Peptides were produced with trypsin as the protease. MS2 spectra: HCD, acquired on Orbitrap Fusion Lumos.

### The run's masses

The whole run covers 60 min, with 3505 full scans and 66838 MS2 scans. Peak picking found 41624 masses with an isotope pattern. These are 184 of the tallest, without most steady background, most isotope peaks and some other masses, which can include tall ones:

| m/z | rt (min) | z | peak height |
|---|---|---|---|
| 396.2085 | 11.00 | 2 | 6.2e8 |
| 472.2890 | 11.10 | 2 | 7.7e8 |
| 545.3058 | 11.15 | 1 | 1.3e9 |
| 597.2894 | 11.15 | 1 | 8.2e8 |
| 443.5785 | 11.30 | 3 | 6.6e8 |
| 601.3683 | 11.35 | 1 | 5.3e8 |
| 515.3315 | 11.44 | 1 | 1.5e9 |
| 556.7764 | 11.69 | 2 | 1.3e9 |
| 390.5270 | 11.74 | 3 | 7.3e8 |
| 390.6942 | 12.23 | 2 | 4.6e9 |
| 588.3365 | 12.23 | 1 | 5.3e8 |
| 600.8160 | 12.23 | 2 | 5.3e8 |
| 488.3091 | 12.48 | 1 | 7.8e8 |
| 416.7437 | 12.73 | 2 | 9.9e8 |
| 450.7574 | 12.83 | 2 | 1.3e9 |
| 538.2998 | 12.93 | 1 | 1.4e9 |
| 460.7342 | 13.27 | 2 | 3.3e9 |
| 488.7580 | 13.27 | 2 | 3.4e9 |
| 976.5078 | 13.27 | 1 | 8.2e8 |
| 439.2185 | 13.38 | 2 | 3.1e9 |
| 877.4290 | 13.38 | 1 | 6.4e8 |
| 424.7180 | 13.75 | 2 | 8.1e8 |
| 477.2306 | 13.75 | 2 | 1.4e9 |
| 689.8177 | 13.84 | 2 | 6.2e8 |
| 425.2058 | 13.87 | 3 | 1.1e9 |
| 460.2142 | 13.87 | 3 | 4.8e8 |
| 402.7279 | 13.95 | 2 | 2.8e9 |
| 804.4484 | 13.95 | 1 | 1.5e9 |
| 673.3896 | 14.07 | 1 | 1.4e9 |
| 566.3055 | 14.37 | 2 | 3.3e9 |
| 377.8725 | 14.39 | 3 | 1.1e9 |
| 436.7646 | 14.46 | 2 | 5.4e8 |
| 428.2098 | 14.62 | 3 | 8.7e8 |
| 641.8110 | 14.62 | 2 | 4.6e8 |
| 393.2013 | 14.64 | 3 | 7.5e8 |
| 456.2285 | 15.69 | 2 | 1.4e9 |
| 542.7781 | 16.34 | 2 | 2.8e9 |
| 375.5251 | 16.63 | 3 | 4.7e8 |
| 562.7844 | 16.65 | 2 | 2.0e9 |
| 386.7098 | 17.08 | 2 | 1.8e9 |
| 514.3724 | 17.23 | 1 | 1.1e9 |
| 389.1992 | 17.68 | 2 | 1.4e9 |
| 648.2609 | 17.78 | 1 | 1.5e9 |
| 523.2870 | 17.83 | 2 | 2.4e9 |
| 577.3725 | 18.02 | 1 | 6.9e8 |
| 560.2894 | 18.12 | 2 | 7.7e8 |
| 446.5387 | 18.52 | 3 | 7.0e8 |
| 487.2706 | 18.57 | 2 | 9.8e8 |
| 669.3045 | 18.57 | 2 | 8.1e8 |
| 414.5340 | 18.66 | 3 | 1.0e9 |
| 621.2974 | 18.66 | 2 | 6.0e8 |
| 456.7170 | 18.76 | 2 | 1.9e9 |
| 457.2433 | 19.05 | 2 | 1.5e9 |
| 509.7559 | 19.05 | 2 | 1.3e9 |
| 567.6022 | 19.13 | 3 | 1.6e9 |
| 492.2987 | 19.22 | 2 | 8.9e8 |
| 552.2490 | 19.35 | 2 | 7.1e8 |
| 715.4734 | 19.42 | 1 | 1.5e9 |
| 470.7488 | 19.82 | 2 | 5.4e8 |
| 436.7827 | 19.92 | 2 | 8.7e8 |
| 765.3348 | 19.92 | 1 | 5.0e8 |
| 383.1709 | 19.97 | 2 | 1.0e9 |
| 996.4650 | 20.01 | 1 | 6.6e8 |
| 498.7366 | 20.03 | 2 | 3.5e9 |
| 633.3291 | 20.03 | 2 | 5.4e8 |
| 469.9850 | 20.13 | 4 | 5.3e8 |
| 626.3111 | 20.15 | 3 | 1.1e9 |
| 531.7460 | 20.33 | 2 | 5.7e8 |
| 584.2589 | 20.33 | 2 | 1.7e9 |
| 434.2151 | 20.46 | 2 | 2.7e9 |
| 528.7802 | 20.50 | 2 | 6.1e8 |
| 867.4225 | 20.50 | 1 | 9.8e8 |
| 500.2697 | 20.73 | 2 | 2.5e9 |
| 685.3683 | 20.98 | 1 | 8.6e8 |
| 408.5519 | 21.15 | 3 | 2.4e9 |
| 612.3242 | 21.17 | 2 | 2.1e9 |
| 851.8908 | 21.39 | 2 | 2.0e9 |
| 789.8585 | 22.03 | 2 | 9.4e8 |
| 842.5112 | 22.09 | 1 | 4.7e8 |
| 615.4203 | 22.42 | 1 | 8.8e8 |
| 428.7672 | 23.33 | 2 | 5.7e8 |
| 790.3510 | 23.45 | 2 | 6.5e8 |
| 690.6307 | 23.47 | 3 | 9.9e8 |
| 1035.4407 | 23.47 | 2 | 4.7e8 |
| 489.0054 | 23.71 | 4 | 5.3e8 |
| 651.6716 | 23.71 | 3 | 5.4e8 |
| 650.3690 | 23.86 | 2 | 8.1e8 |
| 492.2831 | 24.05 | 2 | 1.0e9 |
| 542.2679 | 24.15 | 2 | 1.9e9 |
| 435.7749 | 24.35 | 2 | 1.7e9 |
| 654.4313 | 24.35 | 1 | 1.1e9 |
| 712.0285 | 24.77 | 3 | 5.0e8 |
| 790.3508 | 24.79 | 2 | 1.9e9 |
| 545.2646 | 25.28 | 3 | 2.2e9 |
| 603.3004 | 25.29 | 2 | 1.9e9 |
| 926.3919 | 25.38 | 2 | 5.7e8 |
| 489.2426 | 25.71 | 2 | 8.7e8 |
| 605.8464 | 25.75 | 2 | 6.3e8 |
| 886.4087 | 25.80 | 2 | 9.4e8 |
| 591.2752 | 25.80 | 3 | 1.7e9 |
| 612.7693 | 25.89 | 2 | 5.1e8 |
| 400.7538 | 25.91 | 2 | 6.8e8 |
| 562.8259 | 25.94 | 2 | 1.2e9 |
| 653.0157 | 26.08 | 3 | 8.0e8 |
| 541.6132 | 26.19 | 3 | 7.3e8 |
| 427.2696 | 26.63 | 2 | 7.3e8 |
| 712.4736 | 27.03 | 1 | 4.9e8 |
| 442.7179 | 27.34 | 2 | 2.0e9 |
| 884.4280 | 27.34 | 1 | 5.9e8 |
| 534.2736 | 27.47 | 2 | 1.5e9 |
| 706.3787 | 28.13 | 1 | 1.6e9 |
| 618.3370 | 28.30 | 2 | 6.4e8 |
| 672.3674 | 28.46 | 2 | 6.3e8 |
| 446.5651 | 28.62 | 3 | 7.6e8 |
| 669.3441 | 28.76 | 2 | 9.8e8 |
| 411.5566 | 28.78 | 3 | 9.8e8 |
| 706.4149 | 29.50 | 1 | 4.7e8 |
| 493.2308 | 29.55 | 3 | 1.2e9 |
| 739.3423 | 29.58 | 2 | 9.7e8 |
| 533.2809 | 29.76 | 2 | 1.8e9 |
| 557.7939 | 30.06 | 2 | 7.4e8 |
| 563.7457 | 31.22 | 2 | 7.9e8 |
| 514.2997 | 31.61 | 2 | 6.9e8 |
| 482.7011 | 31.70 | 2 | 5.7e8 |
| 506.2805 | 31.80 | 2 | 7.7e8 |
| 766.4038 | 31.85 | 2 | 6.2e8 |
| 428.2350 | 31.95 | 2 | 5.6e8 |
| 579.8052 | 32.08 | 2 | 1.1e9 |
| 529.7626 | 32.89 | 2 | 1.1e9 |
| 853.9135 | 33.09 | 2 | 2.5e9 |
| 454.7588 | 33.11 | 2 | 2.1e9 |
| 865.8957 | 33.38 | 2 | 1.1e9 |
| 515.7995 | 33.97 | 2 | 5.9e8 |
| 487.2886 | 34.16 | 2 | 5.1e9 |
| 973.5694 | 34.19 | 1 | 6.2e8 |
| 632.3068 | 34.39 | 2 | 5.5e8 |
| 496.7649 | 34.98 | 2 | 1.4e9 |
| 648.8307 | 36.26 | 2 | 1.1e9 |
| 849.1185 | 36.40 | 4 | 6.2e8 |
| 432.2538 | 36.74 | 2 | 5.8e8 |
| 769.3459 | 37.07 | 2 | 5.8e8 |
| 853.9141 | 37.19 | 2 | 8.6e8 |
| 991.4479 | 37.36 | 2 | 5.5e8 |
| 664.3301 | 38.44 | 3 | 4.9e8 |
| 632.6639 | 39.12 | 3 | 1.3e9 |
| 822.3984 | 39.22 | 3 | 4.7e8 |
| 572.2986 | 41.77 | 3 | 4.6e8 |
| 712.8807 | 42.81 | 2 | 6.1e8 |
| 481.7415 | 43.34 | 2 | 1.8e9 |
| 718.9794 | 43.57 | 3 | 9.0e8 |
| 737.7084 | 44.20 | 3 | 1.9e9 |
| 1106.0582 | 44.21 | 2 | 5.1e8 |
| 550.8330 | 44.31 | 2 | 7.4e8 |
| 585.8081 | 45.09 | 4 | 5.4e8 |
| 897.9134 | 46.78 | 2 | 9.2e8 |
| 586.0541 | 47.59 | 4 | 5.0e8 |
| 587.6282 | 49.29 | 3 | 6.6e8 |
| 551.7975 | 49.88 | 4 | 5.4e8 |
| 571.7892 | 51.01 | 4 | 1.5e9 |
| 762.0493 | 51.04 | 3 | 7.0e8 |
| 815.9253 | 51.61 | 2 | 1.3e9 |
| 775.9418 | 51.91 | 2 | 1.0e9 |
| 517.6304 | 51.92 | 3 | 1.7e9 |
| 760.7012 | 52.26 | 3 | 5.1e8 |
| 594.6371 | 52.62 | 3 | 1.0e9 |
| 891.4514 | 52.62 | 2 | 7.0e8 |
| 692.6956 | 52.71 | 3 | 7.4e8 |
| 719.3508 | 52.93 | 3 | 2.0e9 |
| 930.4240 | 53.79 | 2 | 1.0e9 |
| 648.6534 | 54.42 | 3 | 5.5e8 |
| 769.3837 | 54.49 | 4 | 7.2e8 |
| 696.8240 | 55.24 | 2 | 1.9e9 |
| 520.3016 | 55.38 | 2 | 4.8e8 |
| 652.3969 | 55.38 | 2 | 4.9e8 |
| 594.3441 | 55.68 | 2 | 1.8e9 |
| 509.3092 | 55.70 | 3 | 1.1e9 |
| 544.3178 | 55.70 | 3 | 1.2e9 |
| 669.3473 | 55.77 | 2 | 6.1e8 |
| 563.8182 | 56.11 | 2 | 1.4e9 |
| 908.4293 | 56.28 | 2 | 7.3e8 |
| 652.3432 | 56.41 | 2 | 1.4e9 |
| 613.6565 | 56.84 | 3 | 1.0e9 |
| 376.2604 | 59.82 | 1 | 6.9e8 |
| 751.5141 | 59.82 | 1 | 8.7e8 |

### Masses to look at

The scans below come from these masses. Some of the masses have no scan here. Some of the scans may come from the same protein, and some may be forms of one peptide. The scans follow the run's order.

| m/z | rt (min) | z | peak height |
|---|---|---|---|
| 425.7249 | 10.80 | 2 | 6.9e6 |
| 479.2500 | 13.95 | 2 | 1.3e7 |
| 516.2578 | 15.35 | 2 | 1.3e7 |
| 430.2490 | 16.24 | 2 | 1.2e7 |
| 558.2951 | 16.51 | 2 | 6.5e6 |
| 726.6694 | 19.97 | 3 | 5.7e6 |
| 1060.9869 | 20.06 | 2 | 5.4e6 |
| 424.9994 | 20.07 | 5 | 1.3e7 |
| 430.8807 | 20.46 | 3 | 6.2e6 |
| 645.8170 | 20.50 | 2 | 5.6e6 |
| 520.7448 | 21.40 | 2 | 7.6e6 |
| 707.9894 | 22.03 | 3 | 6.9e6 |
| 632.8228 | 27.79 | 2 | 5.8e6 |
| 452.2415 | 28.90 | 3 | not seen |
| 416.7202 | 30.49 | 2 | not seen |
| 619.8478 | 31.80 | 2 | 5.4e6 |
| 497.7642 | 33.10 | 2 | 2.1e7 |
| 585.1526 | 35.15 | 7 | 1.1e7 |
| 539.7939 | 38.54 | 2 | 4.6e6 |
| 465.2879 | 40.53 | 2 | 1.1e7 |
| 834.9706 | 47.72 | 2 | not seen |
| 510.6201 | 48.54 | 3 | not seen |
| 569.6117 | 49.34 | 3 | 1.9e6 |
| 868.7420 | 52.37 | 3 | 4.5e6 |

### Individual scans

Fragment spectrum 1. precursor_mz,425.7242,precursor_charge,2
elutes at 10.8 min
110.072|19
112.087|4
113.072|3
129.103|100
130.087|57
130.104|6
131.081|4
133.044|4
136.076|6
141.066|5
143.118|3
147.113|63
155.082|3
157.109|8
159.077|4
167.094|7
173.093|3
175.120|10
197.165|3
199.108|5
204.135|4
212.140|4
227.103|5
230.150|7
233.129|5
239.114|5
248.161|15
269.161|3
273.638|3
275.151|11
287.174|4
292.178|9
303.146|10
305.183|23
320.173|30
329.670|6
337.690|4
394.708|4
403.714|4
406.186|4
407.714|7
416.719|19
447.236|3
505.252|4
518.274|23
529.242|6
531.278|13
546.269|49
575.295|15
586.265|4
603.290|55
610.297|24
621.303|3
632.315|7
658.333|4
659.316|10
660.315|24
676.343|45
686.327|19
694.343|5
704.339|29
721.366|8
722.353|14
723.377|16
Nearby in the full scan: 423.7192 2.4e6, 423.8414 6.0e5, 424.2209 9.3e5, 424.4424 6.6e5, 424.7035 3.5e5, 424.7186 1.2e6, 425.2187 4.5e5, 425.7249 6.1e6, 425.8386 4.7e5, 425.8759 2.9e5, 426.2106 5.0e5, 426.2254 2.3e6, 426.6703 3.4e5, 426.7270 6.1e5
Peaks accounted for: 147.113: y_1 +K, 248.161: y_2 +T, 305.183: y_3 +G, 531.278: y_5 +PE, 694.343: y_6 +Y, 320.173: b_2 +RY, 546.269: b_4 +PE, 273.638: b_4++, 603.290: b_5 +G, 704.339: b_6 +T, 129.103: y_1-H2O, 130.087: y_1-NH3, 230.150: y_2-H2O, 287.174: y_3-H2O, 303.146: b_2-NH3, 529.242: b_4-NH3, 586.265: b_5-NH3, 686.327: b_6-H2O, 292.178: a_2, 518.274: a_4, 575.295: a_5, 676.343: a_6, 416.719: precursor-H2O++, 131.081: internal-GT-CO, 141.066: internal-GT-H2O, 159.077: internal-GT, 199.108: internal-PE-CO, 227.103: internal-PE, 112.087: Imm-R-NH3, 136.076: Imm-Y, 130.104: y_1-H2O isotope
Plausible peptides:
  RYPEGTK: very strong, 99%

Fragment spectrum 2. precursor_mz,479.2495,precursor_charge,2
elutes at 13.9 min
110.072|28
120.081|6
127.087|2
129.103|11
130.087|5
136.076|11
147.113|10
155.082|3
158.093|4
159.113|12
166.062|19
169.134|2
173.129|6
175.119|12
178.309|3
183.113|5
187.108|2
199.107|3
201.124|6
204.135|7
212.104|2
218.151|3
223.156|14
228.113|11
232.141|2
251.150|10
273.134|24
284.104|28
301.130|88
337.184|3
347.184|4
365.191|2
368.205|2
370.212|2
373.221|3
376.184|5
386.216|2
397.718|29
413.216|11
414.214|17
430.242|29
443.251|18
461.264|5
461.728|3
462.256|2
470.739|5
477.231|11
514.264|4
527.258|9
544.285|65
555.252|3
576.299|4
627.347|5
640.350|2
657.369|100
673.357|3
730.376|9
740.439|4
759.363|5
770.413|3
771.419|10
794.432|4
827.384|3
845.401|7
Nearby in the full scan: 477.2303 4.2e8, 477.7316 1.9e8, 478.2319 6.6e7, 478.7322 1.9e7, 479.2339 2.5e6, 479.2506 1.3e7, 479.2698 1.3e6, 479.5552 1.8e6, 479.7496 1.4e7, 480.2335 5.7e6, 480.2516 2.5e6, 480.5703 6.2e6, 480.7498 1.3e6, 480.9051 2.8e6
Peaks accounted for: 175.119: y_1 +R, 232.141: y_2 +G, 430.242: y_4 +PT, 544.285: y_5 +N, 657.369: y_6 +I, 794.432: y_7 +H, 397.718: y_7++, 301.130: b_2 +YH, 414.214: b_3 +I, 158.093: y_1-NH3, 413.216: y_4-NH3, 527.258: y_5-NH3, 273.134: a_2, 386.216: a_3, 470.739: precursor-NH3++, 199.107: internal-PT, 212.104: internal-NP, 223.156: internal-HI-CO, 251.150: internal-HI, 110.072: Imm-H, 136.076: Imm-Y
Plausible peptides:
  YHINPTGR: very strong, 99%

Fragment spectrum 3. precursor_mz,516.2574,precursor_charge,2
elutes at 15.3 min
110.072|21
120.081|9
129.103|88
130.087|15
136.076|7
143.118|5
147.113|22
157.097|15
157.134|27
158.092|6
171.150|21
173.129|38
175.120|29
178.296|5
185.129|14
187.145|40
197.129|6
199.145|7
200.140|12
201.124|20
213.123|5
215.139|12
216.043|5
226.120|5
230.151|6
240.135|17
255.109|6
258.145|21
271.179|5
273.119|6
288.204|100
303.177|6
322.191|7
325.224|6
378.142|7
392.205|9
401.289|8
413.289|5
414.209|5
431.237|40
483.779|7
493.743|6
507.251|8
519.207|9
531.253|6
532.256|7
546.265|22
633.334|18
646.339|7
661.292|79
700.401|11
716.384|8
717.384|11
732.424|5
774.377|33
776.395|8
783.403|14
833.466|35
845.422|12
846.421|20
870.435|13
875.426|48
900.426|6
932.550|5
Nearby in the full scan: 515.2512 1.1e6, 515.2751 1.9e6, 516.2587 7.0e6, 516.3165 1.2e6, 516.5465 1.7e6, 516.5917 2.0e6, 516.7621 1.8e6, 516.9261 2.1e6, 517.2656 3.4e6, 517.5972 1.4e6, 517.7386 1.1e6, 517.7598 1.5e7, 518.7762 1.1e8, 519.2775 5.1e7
Peaks accounted for: 303.177: y_2 +RQ, 431.237: y_3 +Q, 546.265: y_4 +D, 661.292: y_5 +D, 774.377: y_6 +L, 875.426: y_7 +T, 157.097: b_2 +GV, 258.145: b_3 +T, 414.209: y_3-NH3, 240.135: b_3-H2O, 129.103: a_2, 230.151: a_3, 507.251: precursor-H2O++
Plausible peptides:
  GVTLDDQRQ: strong, 90%

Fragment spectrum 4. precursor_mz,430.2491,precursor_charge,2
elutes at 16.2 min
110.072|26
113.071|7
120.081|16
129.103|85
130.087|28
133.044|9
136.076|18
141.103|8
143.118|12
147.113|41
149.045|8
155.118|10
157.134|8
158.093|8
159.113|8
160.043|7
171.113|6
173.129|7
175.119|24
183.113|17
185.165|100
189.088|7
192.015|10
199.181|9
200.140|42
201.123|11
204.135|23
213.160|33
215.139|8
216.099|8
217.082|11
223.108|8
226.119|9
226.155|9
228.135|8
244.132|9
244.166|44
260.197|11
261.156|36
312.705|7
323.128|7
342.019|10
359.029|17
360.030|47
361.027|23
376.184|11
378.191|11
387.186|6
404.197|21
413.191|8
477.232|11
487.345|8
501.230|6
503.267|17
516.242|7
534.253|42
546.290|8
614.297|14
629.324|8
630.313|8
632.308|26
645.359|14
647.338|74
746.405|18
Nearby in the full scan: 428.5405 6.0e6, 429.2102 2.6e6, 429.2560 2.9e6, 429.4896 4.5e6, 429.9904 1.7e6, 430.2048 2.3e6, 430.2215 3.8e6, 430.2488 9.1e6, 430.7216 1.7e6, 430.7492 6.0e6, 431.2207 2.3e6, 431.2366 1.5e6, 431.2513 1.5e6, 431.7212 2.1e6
Peaks accounted for: 147.113: y_1 +K, 261.156: y_2 +N, 376.184: y_3 +D, 477.232: y_4 +T, 534.253: y_5 +G, 647.338: y_6 +I, 746.405: y_7 +V, 213.160: b_2 +IV, 129.103: y_1-H2O, 130.087: y_1-NH3, 244.132: y_2-NH3, 516.242: y_5-H2O, 629.324: y_6-H2O, 630.313: y_6-NH3, 185.165: a_2, 387.186: internal-IGTD
Plausible peptides:
  IVIGTDNK: very strong, 99%

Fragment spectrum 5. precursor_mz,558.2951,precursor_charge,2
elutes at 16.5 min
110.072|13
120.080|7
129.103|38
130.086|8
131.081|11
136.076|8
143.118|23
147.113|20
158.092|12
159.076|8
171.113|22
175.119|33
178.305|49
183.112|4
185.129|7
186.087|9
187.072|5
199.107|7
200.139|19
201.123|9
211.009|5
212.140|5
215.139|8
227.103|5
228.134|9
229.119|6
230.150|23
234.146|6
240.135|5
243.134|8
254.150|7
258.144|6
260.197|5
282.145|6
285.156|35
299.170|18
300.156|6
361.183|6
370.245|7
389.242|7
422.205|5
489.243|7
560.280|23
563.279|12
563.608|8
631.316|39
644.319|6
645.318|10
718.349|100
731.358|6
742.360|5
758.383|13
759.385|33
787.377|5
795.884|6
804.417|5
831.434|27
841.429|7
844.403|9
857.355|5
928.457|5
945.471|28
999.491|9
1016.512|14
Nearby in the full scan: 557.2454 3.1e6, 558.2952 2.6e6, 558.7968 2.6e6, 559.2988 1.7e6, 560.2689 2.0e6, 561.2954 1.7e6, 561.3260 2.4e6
Peaks accounted for: 175.119: y_1 +R, 361.183: y_3 +AD, 489.243: y_4 +Q, 560.280: y_5 +A, 631.316: y_6 +A, 718.349: y_7 +S, 831.434: y_8 +L, 945.471: y_9 +N, 1016.512: y_10 +A, 171.113: b_2 +VA, 285.156: b_3 +N, 158.092: y_1-NH3, 928.457: y_9-NH3, 999.491: y_10-NH3, 143.118: a_2, 131.081: internal-SA-CO, 159.076: internal-SA, 183.112: internal-LS-H2O, 186.087: internal-AN, 187.072: internal-AD, 200.139: internal-NL-CO, 201.123: internal-LS, 228.134: internal-NL, 299.170: internal-ANL
Plausible peptides:
  VANLSAAQADR: very strong, 99%

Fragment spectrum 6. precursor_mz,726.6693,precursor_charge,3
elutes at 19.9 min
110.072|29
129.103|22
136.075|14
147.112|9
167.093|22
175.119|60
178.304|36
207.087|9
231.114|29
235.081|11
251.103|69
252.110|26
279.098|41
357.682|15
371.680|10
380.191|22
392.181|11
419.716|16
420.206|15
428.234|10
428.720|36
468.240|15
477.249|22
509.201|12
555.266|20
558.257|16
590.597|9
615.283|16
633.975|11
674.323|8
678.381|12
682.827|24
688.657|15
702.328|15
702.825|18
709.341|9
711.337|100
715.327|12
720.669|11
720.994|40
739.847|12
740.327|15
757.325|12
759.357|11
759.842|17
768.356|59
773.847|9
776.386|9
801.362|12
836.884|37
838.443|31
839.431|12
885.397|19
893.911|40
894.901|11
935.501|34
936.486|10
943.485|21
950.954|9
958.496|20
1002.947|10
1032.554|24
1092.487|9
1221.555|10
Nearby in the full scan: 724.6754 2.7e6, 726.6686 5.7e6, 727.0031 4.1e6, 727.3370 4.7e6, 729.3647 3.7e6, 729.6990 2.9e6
Peaks accounted for: 175.119: y_1 +R, 555.266: y_8++, 711.337: y_11++ +PTN, 768.356: y_12++ +N, 836.884: y_13++ +H, 893.911: y_14++ +N, 279.098: b_2 +DY, 392.181: b_3 +L, 757.325: b_6 +NHN, 773.847: b_12++, 428.234: y_3-H2O, 615.283: y_5-NH3, 801.362: y_6-NH3, 1092.487: y_8-NH3, 702.328: y_11-H2O++, 702.825: y_11-NH3++, 759.357: y_12-H2O++, 759.842: y_12-NH3++, 885.397: y_14-NH3++, 251.103: a_2, 720.669: precursor-H2O+++, 720.994: precursor-NH3+++, 252.110: internal-NH, 110.072: Imm-H, 136.075: Imm-Y
Plausible peptides:
  DYLNHNPTNPH[Carbamidomethyl]WADRDR: moderate, 70%

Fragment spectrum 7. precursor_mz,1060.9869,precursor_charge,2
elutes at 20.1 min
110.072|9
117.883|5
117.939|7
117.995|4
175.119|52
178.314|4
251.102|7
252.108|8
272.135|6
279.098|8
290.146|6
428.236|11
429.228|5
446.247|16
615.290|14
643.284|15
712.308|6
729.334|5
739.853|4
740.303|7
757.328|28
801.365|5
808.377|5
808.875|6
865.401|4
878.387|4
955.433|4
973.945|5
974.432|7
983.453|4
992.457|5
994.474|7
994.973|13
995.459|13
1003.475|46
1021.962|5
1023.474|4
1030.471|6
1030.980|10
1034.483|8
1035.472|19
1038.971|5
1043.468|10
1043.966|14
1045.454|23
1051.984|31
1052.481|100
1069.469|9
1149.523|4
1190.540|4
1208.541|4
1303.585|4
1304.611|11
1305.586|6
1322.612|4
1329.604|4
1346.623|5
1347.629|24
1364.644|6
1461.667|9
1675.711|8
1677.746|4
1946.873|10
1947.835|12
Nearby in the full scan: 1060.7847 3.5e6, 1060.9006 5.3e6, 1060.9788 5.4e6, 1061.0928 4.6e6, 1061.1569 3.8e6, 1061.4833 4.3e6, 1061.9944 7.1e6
Peaks accounted for: 175.119: y_1 +R, 290.146: y_2 +D, 446.247: y_3 +R, 1364.644: y_11, 739.853: y_12++ +N, 808.377: y_13++ +H, 865.401: y_14++ +N, 1003.475: y_16++ +YL, 279.098: b_2 +DY, 643.284: b_5 +LNH, 757.328: b_6 +N, 955.433: b_8 +PT, 1069.469: b_9 +N, 1303.585: b_11 +PH, 1675.711: b_14 +WAD, 1946.873: b_16 +RD, 973.945: b_16++, 272.135: y_2-H2O, 428.236: y_3-H2O, 429.228: y_3-NH3, 615.290: y_5-NH3, 801.365: y_6-NH3, 1034.483: y_8-H2O, 1035.472: y_8-NH3, 1149.523: y_9-NH3, 1346.623: y_11-H2O, 1347.629: y_11-NH3, 1461.667: y_12-NH3, 994.474: y_16-H2O++, 994.973: y_16-NH3++, 740.303: b_6-NH3, 251.102: a_2, 729.334: a_6, 1051.984: precursor-H2O++, 1052.481: precursor-NH3++, 252.108: internal-NH, 110.072: Imm-H, 808.875: y_13++ isotope
Plausible peptides:
  DYLNHNPTNPHWADRDR: very strong, 99%

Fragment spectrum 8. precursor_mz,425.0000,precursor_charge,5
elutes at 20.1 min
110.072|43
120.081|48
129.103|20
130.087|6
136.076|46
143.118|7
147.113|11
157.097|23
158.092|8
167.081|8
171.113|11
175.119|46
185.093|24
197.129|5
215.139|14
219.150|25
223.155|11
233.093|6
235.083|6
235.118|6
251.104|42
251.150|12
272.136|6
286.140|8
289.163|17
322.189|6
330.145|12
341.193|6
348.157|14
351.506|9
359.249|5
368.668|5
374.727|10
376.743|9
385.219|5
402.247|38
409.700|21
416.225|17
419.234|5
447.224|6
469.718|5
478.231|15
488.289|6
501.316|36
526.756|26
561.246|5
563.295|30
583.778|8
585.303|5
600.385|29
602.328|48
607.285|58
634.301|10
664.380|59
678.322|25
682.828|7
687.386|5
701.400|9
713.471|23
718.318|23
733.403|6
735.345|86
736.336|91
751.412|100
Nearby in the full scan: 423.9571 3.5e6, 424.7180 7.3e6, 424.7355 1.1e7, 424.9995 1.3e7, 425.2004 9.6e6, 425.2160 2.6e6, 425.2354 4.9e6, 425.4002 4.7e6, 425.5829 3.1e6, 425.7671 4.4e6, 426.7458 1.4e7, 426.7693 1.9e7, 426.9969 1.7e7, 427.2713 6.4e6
Peaks accounted for: 175.119: y_1 +R, 409.700: y_6++, 478.231: y_7++ +H, 526.756: y_8++ +P, 351.506: y_8+++, 583.778: y_9++ +N, 634.301: y_10++ +T, 682.828: y_11++ +P, 158.092: y_1-NH3, 272.136: y_2-H2O, 469.718: y_7-NH3++, 736.336: b_12-H2O++, 251.104: a_2, 110.072: Imm-H, 136.076: Imm-Y
Plausible peptides:
  DYLNHNPTNPHWADRDR: strong, 90%

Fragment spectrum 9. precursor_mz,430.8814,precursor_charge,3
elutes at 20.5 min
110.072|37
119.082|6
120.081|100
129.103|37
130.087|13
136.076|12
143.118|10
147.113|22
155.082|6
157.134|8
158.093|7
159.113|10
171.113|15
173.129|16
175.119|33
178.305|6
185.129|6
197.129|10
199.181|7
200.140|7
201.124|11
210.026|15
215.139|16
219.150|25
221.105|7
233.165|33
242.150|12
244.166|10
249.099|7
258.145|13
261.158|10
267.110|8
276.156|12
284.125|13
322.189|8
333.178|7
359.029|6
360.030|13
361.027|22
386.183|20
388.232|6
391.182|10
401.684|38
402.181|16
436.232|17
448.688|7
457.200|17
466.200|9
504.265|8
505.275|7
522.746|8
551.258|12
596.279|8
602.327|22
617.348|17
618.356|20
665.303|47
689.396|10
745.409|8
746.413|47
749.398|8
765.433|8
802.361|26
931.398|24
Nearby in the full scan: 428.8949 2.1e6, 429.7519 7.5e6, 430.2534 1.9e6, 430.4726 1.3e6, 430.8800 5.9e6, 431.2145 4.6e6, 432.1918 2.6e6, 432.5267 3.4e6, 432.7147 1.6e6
Peaks accounted for: 175.119: y_1 +R, 322.189: y_2 +F, 436.232: y_3 +N, 551.258: y_4 +D, 665.303: y_5 +N, 802.361: y_6 +H, 401.684: y_6++, 931.398: y_7 +E, 522.746: y_8++ +I, 596.279: y_9++ +F, 158.093: y_1-NH3, 457.200: y_7-H2O++, 219.150: a_2, 233.165: internal-FI-CO, 249.099: internal-EH-H2O, 261.158: internal-FI, 267.110: internal-EH, 110.072: Imm-H, 120.081: Imm-F
Plausible peptides:
  VFIEHNDNFR: very strong, 99%

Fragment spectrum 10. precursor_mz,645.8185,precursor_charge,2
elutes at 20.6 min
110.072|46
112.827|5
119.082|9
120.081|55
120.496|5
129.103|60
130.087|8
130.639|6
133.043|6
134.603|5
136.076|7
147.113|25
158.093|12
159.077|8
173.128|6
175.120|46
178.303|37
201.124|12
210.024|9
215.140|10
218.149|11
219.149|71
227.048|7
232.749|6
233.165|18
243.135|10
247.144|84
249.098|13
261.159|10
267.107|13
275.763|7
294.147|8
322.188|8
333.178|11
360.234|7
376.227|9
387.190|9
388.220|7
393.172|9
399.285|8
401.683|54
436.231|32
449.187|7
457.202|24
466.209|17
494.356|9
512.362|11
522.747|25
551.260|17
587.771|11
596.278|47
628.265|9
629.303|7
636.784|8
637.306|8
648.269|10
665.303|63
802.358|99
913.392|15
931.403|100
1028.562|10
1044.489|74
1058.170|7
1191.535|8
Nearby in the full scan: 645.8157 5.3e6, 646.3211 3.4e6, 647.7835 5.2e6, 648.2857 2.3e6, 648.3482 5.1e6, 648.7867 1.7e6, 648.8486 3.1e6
The same neutral mass as scan 9, at another charge and at about the same time. Recurring here: that scan's y_3, y_4, y_5, y_6, y_6++, y_7, y_8++ and y_9++.
Peaks accounted for: 175.120: y_1 +R, 322.188: y_2 +F, 436.231: y_3 +N, 551.260: y_4 +D, 665.303: y_5 +N, 802.358: y_6 +H, 401.683: y_6++, 931.403: y_7 +E, 466.209: y_7++, 1044.489: y_8 +I, 522.747: y_8++, 596.278: y_9++ +F, 247.144: b_2 +VF, 158.093: y_1-NH3, 648.269: y_5-NH3, 393.172: y_6-NH3++, 913.392: y_7-H2O, 457.202: y_7-H2O++, 587.771: y_9-NH3++, 219.149: a_2, 637.306: precursor-NH3++, 215.140: internal-IE-CO, 233.165: internal-FI-CO, 243.135: internal-IE, 249.098: internal-EH-H2O, 261.159: internal-FI, 267.107: internal-EH, 110.072: Imm-H, 120.081: Imm-F
Plausible peptides:
  VFIEHNDNFR: very strong, 99%

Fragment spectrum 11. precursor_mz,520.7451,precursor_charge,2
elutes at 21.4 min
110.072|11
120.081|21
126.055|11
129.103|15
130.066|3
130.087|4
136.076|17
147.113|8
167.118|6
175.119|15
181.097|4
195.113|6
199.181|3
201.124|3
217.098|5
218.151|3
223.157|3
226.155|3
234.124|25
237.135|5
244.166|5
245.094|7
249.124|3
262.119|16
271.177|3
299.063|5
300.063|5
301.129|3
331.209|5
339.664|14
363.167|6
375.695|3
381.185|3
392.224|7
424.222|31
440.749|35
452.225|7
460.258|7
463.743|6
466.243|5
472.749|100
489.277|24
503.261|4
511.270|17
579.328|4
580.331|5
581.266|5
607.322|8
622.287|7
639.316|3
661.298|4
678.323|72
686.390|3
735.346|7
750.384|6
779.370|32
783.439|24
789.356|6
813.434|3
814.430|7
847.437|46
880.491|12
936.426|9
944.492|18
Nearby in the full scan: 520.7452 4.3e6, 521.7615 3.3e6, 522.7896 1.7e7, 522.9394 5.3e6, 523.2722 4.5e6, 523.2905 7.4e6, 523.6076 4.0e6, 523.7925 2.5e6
Peaks accounted for: 175.119: y_1 +R, 452.225: y_3 +NY, 581.266: y_4 +E, 678.323: y_5 +P, 339.664: y_5++, 779.370: y_6 +T, 262.119: b_2 +NF, 363.167: b_3 +T, 661.298: y_5-NH3, 381.185: y_6-H2O++, 245.094: b_2-NH3, 234.124: a_2, 120.081: Imm-F, 136.076: Imm-Y
Plausible peptides:
  NFTPENYR: very strong, 99%

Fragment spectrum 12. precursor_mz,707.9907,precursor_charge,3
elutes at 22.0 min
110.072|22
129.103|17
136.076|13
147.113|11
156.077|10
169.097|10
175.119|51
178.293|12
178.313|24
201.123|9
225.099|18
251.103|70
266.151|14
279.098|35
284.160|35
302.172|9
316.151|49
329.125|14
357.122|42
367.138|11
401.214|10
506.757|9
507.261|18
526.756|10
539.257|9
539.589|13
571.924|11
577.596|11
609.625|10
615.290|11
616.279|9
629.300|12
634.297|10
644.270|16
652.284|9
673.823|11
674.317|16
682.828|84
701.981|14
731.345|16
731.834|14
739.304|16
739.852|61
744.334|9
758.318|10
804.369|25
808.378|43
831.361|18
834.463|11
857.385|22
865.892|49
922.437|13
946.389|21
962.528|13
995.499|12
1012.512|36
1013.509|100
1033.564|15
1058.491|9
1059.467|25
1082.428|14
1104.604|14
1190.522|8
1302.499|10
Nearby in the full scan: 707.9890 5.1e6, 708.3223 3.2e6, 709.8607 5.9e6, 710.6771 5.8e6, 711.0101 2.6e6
Against scan 8, this peptide measures about 0.99 Da heavier. The peaks in common include scan 8's y_1, y_8++, y_10++ and y_11++.
Peaks accounted for: 175.119: y_1 +R, 526.756: y_8++, 634.297: y_10++ +TN, 682.828: y_11++ +P, 739.852: y_12++ +N, 808.378: y_13++ +H, 865.892: y_14++ +N[Deamidated], 577.596: y_14+++, 922.437: y_15++ +L, 279.098: b_2 +DY, 644.270: b_5 +LN[Deamidated]H, 758.318: b_6 +N, 615.290: y_5-NH3, 673.823: y_11-H2O++, 674.317: y_11-NH3++, 857.385: y_14-NH3++, 251.103: a_2, 616.279: a_5, 701.981: precursor-H2O+++, 367.138: internal-N[Deamidated]HN, 110.072: Imm-H, 136.076: Imm-Y
Plausible peptides:
  DYLN[Deamidated]HNPTNPHWADRDR: very strong, 99%

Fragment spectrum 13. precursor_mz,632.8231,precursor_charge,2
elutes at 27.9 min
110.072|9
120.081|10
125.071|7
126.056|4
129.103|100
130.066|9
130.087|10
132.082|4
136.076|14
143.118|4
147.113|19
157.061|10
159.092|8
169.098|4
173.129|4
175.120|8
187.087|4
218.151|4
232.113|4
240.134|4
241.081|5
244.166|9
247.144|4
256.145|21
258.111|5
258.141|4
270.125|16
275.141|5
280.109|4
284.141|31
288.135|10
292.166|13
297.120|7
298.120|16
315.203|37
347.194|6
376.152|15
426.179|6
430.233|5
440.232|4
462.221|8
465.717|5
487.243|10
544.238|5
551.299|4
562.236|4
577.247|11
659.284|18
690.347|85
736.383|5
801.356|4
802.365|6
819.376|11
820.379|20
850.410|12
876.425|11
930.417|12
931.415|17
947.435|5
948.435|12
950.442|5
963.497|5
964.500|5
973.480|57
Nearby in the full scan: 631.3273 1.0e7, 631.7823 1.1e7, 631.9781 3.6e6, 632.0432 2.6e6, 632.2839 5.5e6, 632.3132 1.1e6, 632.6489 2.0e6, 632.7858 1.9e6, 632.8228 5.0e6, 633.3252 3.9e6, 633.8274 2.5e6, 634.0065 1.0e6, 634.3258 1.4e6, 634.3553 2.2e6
Peaks accounted for: 147.113: y_1 +K, 218.151: y_2 +A, 315.203: y_3 +P, 430.233: y_4 +D, 690.347: y_6 +PY, 876.425: y_7 +W, 973.480: y_8 +P, 487.243: y_8++, 292.166: b_2 +YK, 950.442: b_7, 129.103: y_1-H2O, 130.087: y_1-NH3, 275.141: b_2-NH3, 376.152: internal-PYD, 544.238: internal-PYDPA, 659.284: internal-PWPYD, 136.076: Imm-Y, 159.092: Imm-W
Plausible peptides:
  YKPWPYDPAK: very strong, 99%
Probably co-isolated: EWQELDDAEK/2 at m/z 631.79, with 347.194: y_3, 462.221: y_4, 577.247: y_5, 819.376: y_7, 947.435: y_8

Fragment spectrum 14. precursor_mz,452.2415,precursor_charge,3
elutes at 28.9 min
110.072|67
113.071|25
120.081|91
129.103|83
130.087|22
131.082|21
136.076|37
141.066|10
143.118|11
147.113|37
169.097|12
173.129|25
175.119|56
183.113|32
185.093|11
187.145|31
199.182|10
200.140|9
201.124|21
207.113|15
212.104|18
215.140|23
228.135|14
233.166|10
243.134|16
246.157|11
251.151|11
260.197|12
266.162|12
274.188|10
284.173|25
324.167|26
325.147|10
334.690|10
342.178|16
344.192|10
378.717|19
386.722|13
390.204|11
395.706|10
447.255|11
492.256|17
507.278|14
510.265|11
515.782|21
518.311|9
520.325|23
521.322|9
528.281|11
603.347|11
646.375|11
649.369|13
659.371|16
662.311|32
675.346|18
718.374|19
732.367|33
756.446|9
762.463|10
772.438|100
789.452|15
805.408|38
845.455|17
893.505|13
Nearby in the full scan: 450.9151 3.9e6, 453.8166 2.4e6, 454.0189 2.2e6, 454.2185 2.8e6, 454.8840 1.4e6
Peaks accounted for: 147.113: y_1 +K, 284.173: y_2 +H, 675.346: y_5 +DYI, 732.367: y_6 +G, 845.455: y_7 +I, 507.278: y_9++ +PA, 228.135: b_2 +QV, 342.178: b_3 +N, 510.265: b_5 +PA, 129.103: y_1-H2O, 130.087: y_1-NH3, 266.162: y_2-H2O, 324.167: b_3-H2O, 325.147: b_3-NH3, 492.256: b_5-H2O, 200.140: a_2, 110.072: Imm-H, 136.076: Imm-Y
Plausible peptides:
  QVNPAIGDYIHK: very strong, 99%

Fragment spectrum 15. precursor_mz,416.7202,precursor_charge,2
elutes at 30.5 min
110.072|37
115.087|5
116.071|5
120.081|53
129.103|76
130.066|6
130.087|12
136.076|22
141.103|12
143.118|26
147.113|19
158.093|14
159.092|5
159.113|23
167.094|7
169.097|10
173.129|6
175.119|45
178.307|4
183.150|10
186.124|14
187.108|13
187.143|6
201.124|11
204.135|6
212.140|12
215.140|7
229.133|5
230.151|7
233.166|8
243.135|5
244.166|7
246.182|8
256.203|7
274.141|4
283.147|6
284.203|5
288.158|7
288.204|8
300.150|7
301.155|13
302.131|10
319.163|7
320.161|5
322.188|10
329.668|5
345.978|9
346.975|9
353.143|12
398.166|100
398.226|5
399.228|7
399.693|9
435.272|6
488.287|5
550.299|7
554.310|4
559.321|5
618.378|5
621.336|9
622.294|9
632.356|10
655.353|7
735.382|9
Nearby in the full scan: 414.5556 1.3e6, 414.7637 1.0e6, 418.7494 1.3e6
Peaks accounted for: 175.119: y_1 +R, 322.188: y_2 +F, 435.272: y_3 +L, 550.299: y_4 +D, 621.336: y_5 +A, 398.166: b_4, 158.093: y_1-NH3, 120.081: Imm-F
Plausible peptides:
  NPADLFR: very strong, 99%

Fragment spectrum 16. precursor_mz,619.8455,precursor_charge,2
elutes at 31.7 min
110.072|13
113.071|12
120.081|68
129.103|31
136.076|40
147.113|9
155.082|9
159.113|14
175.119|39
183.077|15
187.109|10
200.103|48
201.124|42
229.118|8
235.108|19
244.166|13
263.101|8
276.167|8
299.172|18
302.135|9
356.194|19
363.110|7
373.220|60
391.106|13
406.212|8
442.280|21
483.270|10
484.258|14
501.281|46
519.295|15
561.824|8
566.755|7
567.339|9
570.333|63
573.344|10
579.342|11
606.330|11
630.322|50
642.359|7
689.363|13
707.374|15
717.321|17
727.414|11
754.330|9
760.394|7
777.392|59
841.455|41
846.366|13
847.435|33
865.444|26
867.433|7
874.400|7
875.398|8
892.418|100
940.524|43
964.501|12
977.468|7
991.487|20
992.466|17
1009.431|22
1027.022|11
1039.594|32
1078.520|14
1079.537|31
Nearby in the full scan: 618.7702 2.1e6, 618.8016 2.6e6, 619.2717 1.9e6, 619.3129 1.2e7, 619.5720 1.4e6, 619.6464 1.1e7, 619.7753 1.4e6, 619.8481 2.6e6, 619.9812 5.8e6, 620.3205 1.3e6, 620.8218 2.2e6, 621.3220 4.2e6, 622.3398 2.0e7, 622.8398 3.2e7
Peaks accounted for: 175.119: y_1 +R, 442.280: y_4 +PIG, 727.414: y_6 +D[Carbamidomethyl]L, 841.455: y_7 +N, 940.524: y_8 +V, 1039.594: y_9 +V, 200.103: b_2 +AQ, 299.172: b_3 +V, 183.077: b_2-NH3
Plausible peptides:
  AQVVND[Carbamidomethyl]LPIGR: moderate, 75%

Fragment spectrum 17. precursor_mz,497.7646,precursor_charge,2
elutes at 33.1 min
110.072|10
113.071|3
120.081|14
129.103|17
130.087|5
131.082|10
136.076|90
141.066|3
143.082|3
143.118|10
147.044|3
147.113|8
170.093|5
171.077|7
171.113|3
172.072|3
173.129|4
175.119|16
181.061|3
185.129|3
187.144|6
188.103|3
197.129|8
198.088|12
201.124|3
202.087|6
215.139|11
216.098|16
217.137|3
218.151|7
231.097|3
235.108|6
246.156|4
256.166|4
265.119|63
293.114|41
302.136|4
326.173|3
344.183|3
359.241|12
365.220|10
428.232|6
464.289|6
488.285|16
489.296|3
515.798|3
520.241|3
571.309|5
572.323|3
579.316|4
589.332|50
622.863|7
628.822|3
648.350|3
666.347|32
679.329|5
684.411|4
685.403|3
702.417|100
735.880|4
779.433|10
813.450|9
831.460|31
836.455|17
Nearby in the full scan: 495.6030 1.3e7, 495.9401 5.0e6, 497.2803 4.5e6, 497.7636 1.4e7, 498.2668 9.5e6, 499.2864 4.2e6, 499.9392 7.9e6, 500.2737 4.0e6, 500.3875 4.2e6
Peaks accounted for: 175.119: y_1 +R, 246.156: y_2 +A, 359.241: y_3 +L, 488.285: y_4 +E, 589.332: y_5 +T, 702.417: y_6 +L, 831.460: y_7 +E, 293.114: b_2 +YE, 684.411: y_6-H2O, 813.450: y_7-H2O, 265.119: a_2, 185.129: internal-LA, 187.144: internal-LT-CO, 197.129: internal-LT-H2O, 215.139: internal-LT, 231.097: internal-TE, 326.173: internal-ELT-H2O, 344.183: internal-ELT, 136.076: Imm-Y
Plausible peptides:
  YELTELAR: very strong, 99%

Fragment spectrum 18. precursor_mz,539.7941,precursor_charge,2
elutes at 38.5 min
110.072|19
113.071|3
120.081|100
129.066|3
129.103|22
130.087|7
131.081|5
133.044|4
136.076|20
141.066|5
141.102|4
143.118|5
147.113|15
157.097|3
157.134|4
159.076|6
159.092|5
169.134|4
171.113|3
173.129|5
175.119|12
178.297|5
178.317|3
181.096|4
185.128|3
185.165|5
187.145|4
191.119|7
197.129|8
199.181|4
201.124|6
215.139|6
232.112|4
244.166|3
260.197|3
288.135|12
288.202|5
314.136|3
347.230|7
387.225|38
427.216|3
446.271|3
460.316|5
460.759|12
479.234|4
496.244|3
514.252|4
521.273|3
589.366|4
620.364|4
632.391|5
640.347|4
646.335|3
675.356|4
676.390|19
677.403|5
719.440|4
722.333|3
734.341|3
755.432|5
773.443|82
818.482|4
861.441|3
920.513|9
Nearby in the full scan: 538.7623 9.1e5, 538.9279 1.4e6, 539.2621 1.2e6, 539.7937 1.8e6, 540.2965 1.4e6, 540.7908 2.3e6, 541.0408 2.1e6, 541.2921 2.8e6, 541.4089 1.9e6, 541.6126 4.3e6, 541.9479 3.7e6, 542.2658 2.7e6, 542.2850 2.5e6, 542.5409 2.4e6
Peaks accounted for: 147.113: y_1 +K, 260.197: y_2 +L, 347.230: y_3 +S, 460.316: y_4 +L, 676.390: y_6 +SE, 773.443: y_7 +P, 387.225: y_7++, 920.513: y_8 +F, 460.759: y_8++, 159.076: b_2 +GT, 129.103: y_1-H2O, 130.087: y_1-NH3, 755.432: y_7-H2O, 141.066: b_2-H2O, 288.135: b_3-H2O, 131.081: a_2, 173.129: internal-LS-CO, 201.124: internal-LS, 314.136: internal-PSE, 514.252: internal-PSELS, 120.081: Imm-F
Plausible peptides:
  GTFPSELSLK: very strong, 99%

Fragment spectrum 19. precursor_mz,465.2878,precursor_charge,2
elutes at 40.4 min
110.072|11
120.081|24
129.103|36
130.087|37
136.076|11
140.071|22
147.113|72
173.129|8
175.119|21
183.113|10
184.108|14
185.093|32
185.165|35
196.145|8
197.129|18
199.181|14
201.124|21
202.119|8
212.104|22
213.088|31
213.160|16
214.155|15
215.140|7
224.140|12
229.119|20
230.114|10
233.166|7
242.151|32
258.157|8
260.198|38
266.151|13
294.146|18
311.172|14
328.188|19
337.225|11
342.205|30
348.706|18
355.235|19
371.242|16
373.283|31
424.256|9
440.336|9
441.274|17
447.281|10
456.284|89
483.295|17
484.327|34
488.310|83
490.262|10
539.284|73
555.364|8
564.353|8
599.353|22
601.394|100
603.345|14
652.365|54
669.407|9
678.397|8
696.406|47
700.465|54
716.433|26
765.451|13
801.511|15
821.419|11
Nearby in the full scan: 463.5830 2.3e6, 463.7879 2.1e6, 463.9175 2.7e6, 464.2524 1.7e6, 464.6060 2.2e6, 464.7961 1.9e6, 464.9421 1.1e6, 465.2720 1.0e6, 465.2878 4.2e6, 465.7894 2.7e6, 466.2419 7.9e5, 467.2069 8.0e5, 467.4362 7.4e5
Peaks accounted for: 147.113: y_1 +K, 260.198: y_2 +I, 373.283: y_3 +L, 488.310: y_4 +D, 601.394: y_5 +I, 700.465: y_6 +V, 801.511: y_7 +T, 230.114: b_2 +QT, 129.103: y_1-H2O, 130.087: y_1-NH3, 212.104: b_2-H2O, 213.088: b_2-NH3, 311.172: b_3-H2O, 424.256: b_4-H2O, 539.284: b_5-H2O, 652.365: b_6-H2O, 765.451: b_7-H2O, 202.119: a_2, 456.284: precursor-H2O++, 173.129: internal-TV-CO, 183.113: internal-TV-H2O, 185.165: internal-VI-CO, 201.124: internal-TV, 213.160: internal-VI, 229.119: internal-ID, 328.188: internal-VID, 342.205: internal-IDL, 441.274: internal-VIDL
Plausible peptides:
  QTVIDLIK: very strong, 99%

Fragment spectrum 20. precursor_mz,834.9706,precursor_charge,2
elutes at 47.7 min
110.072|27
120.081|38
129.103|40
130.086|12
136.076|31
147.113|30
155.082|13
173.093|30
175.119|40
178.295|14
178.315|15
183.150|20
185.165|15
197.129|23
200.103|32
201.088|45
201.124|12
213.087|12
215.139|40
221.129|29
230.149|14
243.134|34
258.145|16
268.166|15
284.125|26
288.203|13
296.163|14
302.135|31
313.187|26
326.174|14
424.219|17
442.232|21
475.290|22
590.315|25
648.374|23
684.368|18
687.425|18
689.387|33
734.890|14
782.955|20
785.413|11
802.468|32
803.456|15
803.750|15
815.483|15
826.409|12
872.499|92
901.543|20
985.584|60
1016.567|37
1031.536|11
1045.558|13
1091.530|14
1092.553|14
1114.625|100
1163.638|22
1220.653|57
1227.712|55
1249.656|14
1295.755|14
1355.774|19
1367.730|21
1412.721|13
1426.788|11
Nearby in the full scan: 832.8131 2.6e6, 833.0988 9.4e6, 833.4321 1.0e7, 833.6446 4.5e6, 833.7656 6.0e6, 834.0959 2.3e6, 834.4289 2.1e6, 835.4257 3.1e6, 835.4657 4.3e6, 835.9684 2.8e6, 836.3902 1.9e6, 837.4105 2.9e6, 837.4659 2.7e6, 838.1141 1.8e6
Peaks accounted for: 175.119: y_1 +R, 288.203: y_2 +L, 687.425: y_6, 815.483: y_7 +Q, 872.499: y_8 +G, 985.584: y_9 +L, 1114.625: y_10 +E, 1227.712: y_11 +I, 1355.774: y_12 +Q, 1426.788: y_13 +A, 243.134: b_2 +EL, 442.232: b_4 +AQ, 684.368: b_6 +IE, 296.163: b_3-H2O, 424.219: b_4-H2O, 215.139: a_2, 313.187: internal-LAQ
Plausible peptides:
  ELAQIELGQQSALLR: very strong, 99%

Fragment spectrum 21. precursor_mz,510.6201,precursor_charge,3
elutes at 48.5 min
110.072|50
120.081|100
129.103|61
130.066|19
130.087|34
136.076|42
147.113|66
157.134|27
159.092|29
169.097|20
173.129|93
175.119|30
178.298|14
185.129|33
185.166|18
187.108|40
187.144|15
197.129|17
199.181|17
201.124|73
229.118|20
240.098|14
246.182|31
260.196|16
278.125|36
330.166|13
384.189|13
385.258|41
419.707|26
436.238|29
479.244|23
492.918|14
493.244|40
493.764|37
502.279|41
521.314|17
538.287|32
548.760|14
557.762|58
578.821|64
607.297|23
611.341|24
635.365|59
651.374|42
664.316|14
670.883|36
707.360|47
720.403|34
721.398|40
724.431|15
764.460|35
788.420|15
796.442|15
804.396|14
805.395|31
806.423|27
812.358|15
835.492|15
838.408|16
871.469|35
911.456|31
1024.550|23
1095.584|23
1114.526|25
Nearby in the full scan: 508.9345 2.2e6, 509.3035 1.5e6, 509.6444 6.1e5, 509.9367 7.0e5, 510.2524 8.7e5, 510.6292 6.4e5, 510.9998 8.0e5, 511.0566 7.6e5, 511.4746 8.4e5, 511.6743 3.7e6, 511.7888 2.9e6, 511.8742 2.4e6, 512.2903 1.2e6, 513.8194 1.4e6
Peaks accounted for: 147.113: y_1 +K, 707.360: y_7, 806.423: y_8 +V, 201.124: b_2 +SL, 330.166: b_3 +E, 611.341: b_6 +LPA, 724.431: b_7 +I, 129.103: y_1-H2O, 130.087: y_1-NH3, 788.420: y_8-H2O, 173.129: a_2
Plausible peptides:
  SLELPAIVGTSDVTK: strong, 90%

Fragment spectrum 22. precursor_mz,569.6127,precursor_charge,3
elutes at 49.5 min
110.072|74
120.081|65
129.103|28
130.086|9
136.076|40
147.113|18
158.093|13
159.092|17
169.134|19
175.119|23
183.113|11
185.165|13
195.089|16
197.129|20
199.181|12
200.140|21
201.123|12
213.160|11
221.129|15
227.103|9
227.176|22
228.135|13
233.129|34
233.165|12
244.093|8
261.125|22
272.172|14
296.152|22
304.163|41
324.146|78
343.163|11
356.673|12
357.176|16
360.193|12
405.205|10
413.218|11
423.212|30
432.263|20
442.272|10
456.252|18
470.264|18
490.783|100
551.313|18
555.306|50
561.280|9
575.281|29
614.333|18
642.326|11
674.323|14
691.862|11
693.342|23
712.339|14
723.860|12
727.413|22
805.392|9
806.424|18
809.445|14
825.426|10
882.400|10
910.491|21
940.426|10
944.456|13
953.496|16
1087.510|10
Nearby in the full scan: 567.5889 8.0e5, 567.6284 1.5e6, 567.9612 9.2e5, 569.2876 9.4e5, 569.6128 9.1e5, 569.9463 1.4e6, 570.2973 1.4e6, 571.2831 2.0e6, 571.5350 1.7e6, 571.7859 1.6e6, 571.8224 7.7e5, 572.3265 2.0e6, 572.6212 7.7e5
Peaks accounted for: 175.119: y_1 +R, 304.163: y_2 +E, 575.281: y_5 +GVD, 712.339: y_6 +H, 356.673: y_6++, 825.426: y_7 +L, 413.218: y_7++, 1087.510: y_9 +FD, 674.323: y_11++ +M[Oxidation]L, 723.860: y_12++ +V, 805.392: y_13++ +Y, 261.125: b_2 +PY, 360.193: b_3 +V, 882.400: b_7, 158.093: y_1-NH3, 642.326: y_11-CH4SO++, 691.862: y_12-CH4SO++, 693.342: b_12-H2O++, 233.129: a_2, 110.072: Imm-H, 120.081: Imm-F, 136.076: Imm-Y
Plausible peptides:
  PYVM[Oxidation]LFDLHGVDER: very strong, 99%

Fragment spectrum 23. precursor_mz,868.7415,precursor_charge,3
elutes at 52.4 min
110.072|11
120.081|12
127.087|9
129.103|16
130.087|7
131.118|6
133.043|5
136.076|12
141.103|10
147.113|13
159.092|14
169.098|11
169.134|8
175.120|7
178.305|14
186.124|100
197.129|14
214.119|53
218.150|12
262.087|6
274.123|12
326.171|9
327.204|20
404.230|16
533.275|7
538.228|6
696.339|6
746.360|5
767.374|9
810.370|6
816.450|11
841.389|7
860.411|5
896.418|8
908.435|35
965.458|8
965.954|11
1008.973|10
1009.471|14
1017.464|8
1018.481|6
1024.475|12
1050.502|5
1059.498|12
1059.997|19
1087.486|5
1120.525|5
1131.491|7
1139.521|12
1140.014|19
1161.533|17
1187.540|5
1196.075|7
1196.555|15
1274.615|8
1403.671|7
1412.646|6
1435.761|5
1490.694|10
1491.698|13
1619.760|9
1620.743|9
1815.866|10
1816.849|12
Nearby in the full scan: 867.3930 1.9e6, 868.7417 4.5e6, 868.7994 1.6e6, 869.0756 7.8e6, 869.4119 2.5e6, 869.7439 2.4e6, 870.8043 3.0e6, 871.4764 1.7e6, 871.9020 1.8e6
Peaks accounted for: 147.113: y_1 +K, 218.150: y_2 +A, 404.230: y_3 +W, 533.275: y_4 +E, 696.339: y_5 +Y, 767.374: y_6 +A, 896.418: y_7 +E, 1024.475: y_8 +Q, 1161.533: y_9 +H, 1274.615: y_10 +L, 1403.671: y_11 +E, 1490.694: y_12 +S, 810.370: y_13++ +E, 1815.866: y_15 +PV, 908.435: y_15++, 965.458: y_16++ +N, 1008.973: y_17++ +S, 1059.498: y_18++ +T, 1139.521: y_19++ +C[Carbamidomethyl], 214.119: b_2 +NV, 327.204: b_3 +L, 129.103: y_1-H2O, 130.087: y_1-NH3, 1050.502: y_18-H2O++, 1187.540: y_20-NH3++, 186.124: a_2, 169.134: internal-PV-CO, 197.129: internal-PV, 262.087: internal-C[Carbamidomethyl]T, 274.123: internal-LC[Carbamidomethyl], 326.171: internal-PVE, 110.072: Imm-H, 133.043: Imm-C(cam), 136.076: Imm-Y, 159.092: Imm-W, 965.954: y_16++ isotope, 1009.471: y_17++ isotope, 1059.997: y_18++ isotope, 1140.014: y_19++ isotope, 1491.698: y_12 isotope
Plausible peptides:
  NVLC[Carbamidomethyl]TSNPVESELHQEAYEWAK: very strong, 99%

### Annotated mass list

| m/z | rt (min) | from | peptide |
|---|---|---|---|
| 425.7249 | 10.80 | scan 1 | RYPEGTK |
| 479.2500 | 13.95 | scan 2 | YHINPTGR |
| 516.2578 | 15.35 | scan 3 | GVTLDDQRQ |
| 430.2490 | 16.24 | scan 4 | IVIGTDNK |
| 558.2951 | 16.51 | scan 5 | VANLSAAQADR |
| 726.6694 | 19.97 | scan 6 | DYLNHNPTNPH[Carbamidomethyl]WADRDR (uncertain) |
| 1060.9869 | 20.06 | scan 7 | DYLNHNPTNPHWADRDR |
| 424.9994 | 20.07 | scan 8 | DYLNHNPTNPHWADRDR |
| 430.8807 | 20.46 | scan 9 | VFIEHNDNFR |
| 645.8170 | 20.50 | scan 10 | VFIEHNDNFR |
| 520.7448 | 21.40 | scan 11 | NFTPENYR |
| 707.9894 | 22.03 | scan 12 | DYLN[Deamidated]HNPTNPHWADRDR |
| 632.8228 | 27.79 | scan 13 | YKPWPYDPAK |
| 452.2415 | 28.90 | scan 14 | QVNPAIGDYIHK |
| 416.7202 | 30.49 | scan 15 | NPADLFR |
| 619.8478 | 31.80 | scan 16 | AQVVND[Carbamidomethyl]LPIGR (uncertain) |
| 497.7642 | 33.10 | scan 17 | YELTELAR |
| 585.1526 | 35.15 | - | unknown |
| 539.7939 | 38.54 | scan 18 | GTFPSELSLK |
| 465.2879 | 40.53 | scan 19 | QTVIDLIK |
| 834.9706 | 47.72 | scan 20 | ELAQIELGQQSALLR |
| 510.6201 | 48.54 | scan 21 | SLELPAIVGTSDVTK |
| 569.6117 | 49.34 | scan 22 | PYVM[Oxidation]LFDLHGVDER |
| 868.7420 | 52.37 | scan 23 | NVLC[Carbamidomethyl]TSNPVESELHQEAYEWAK |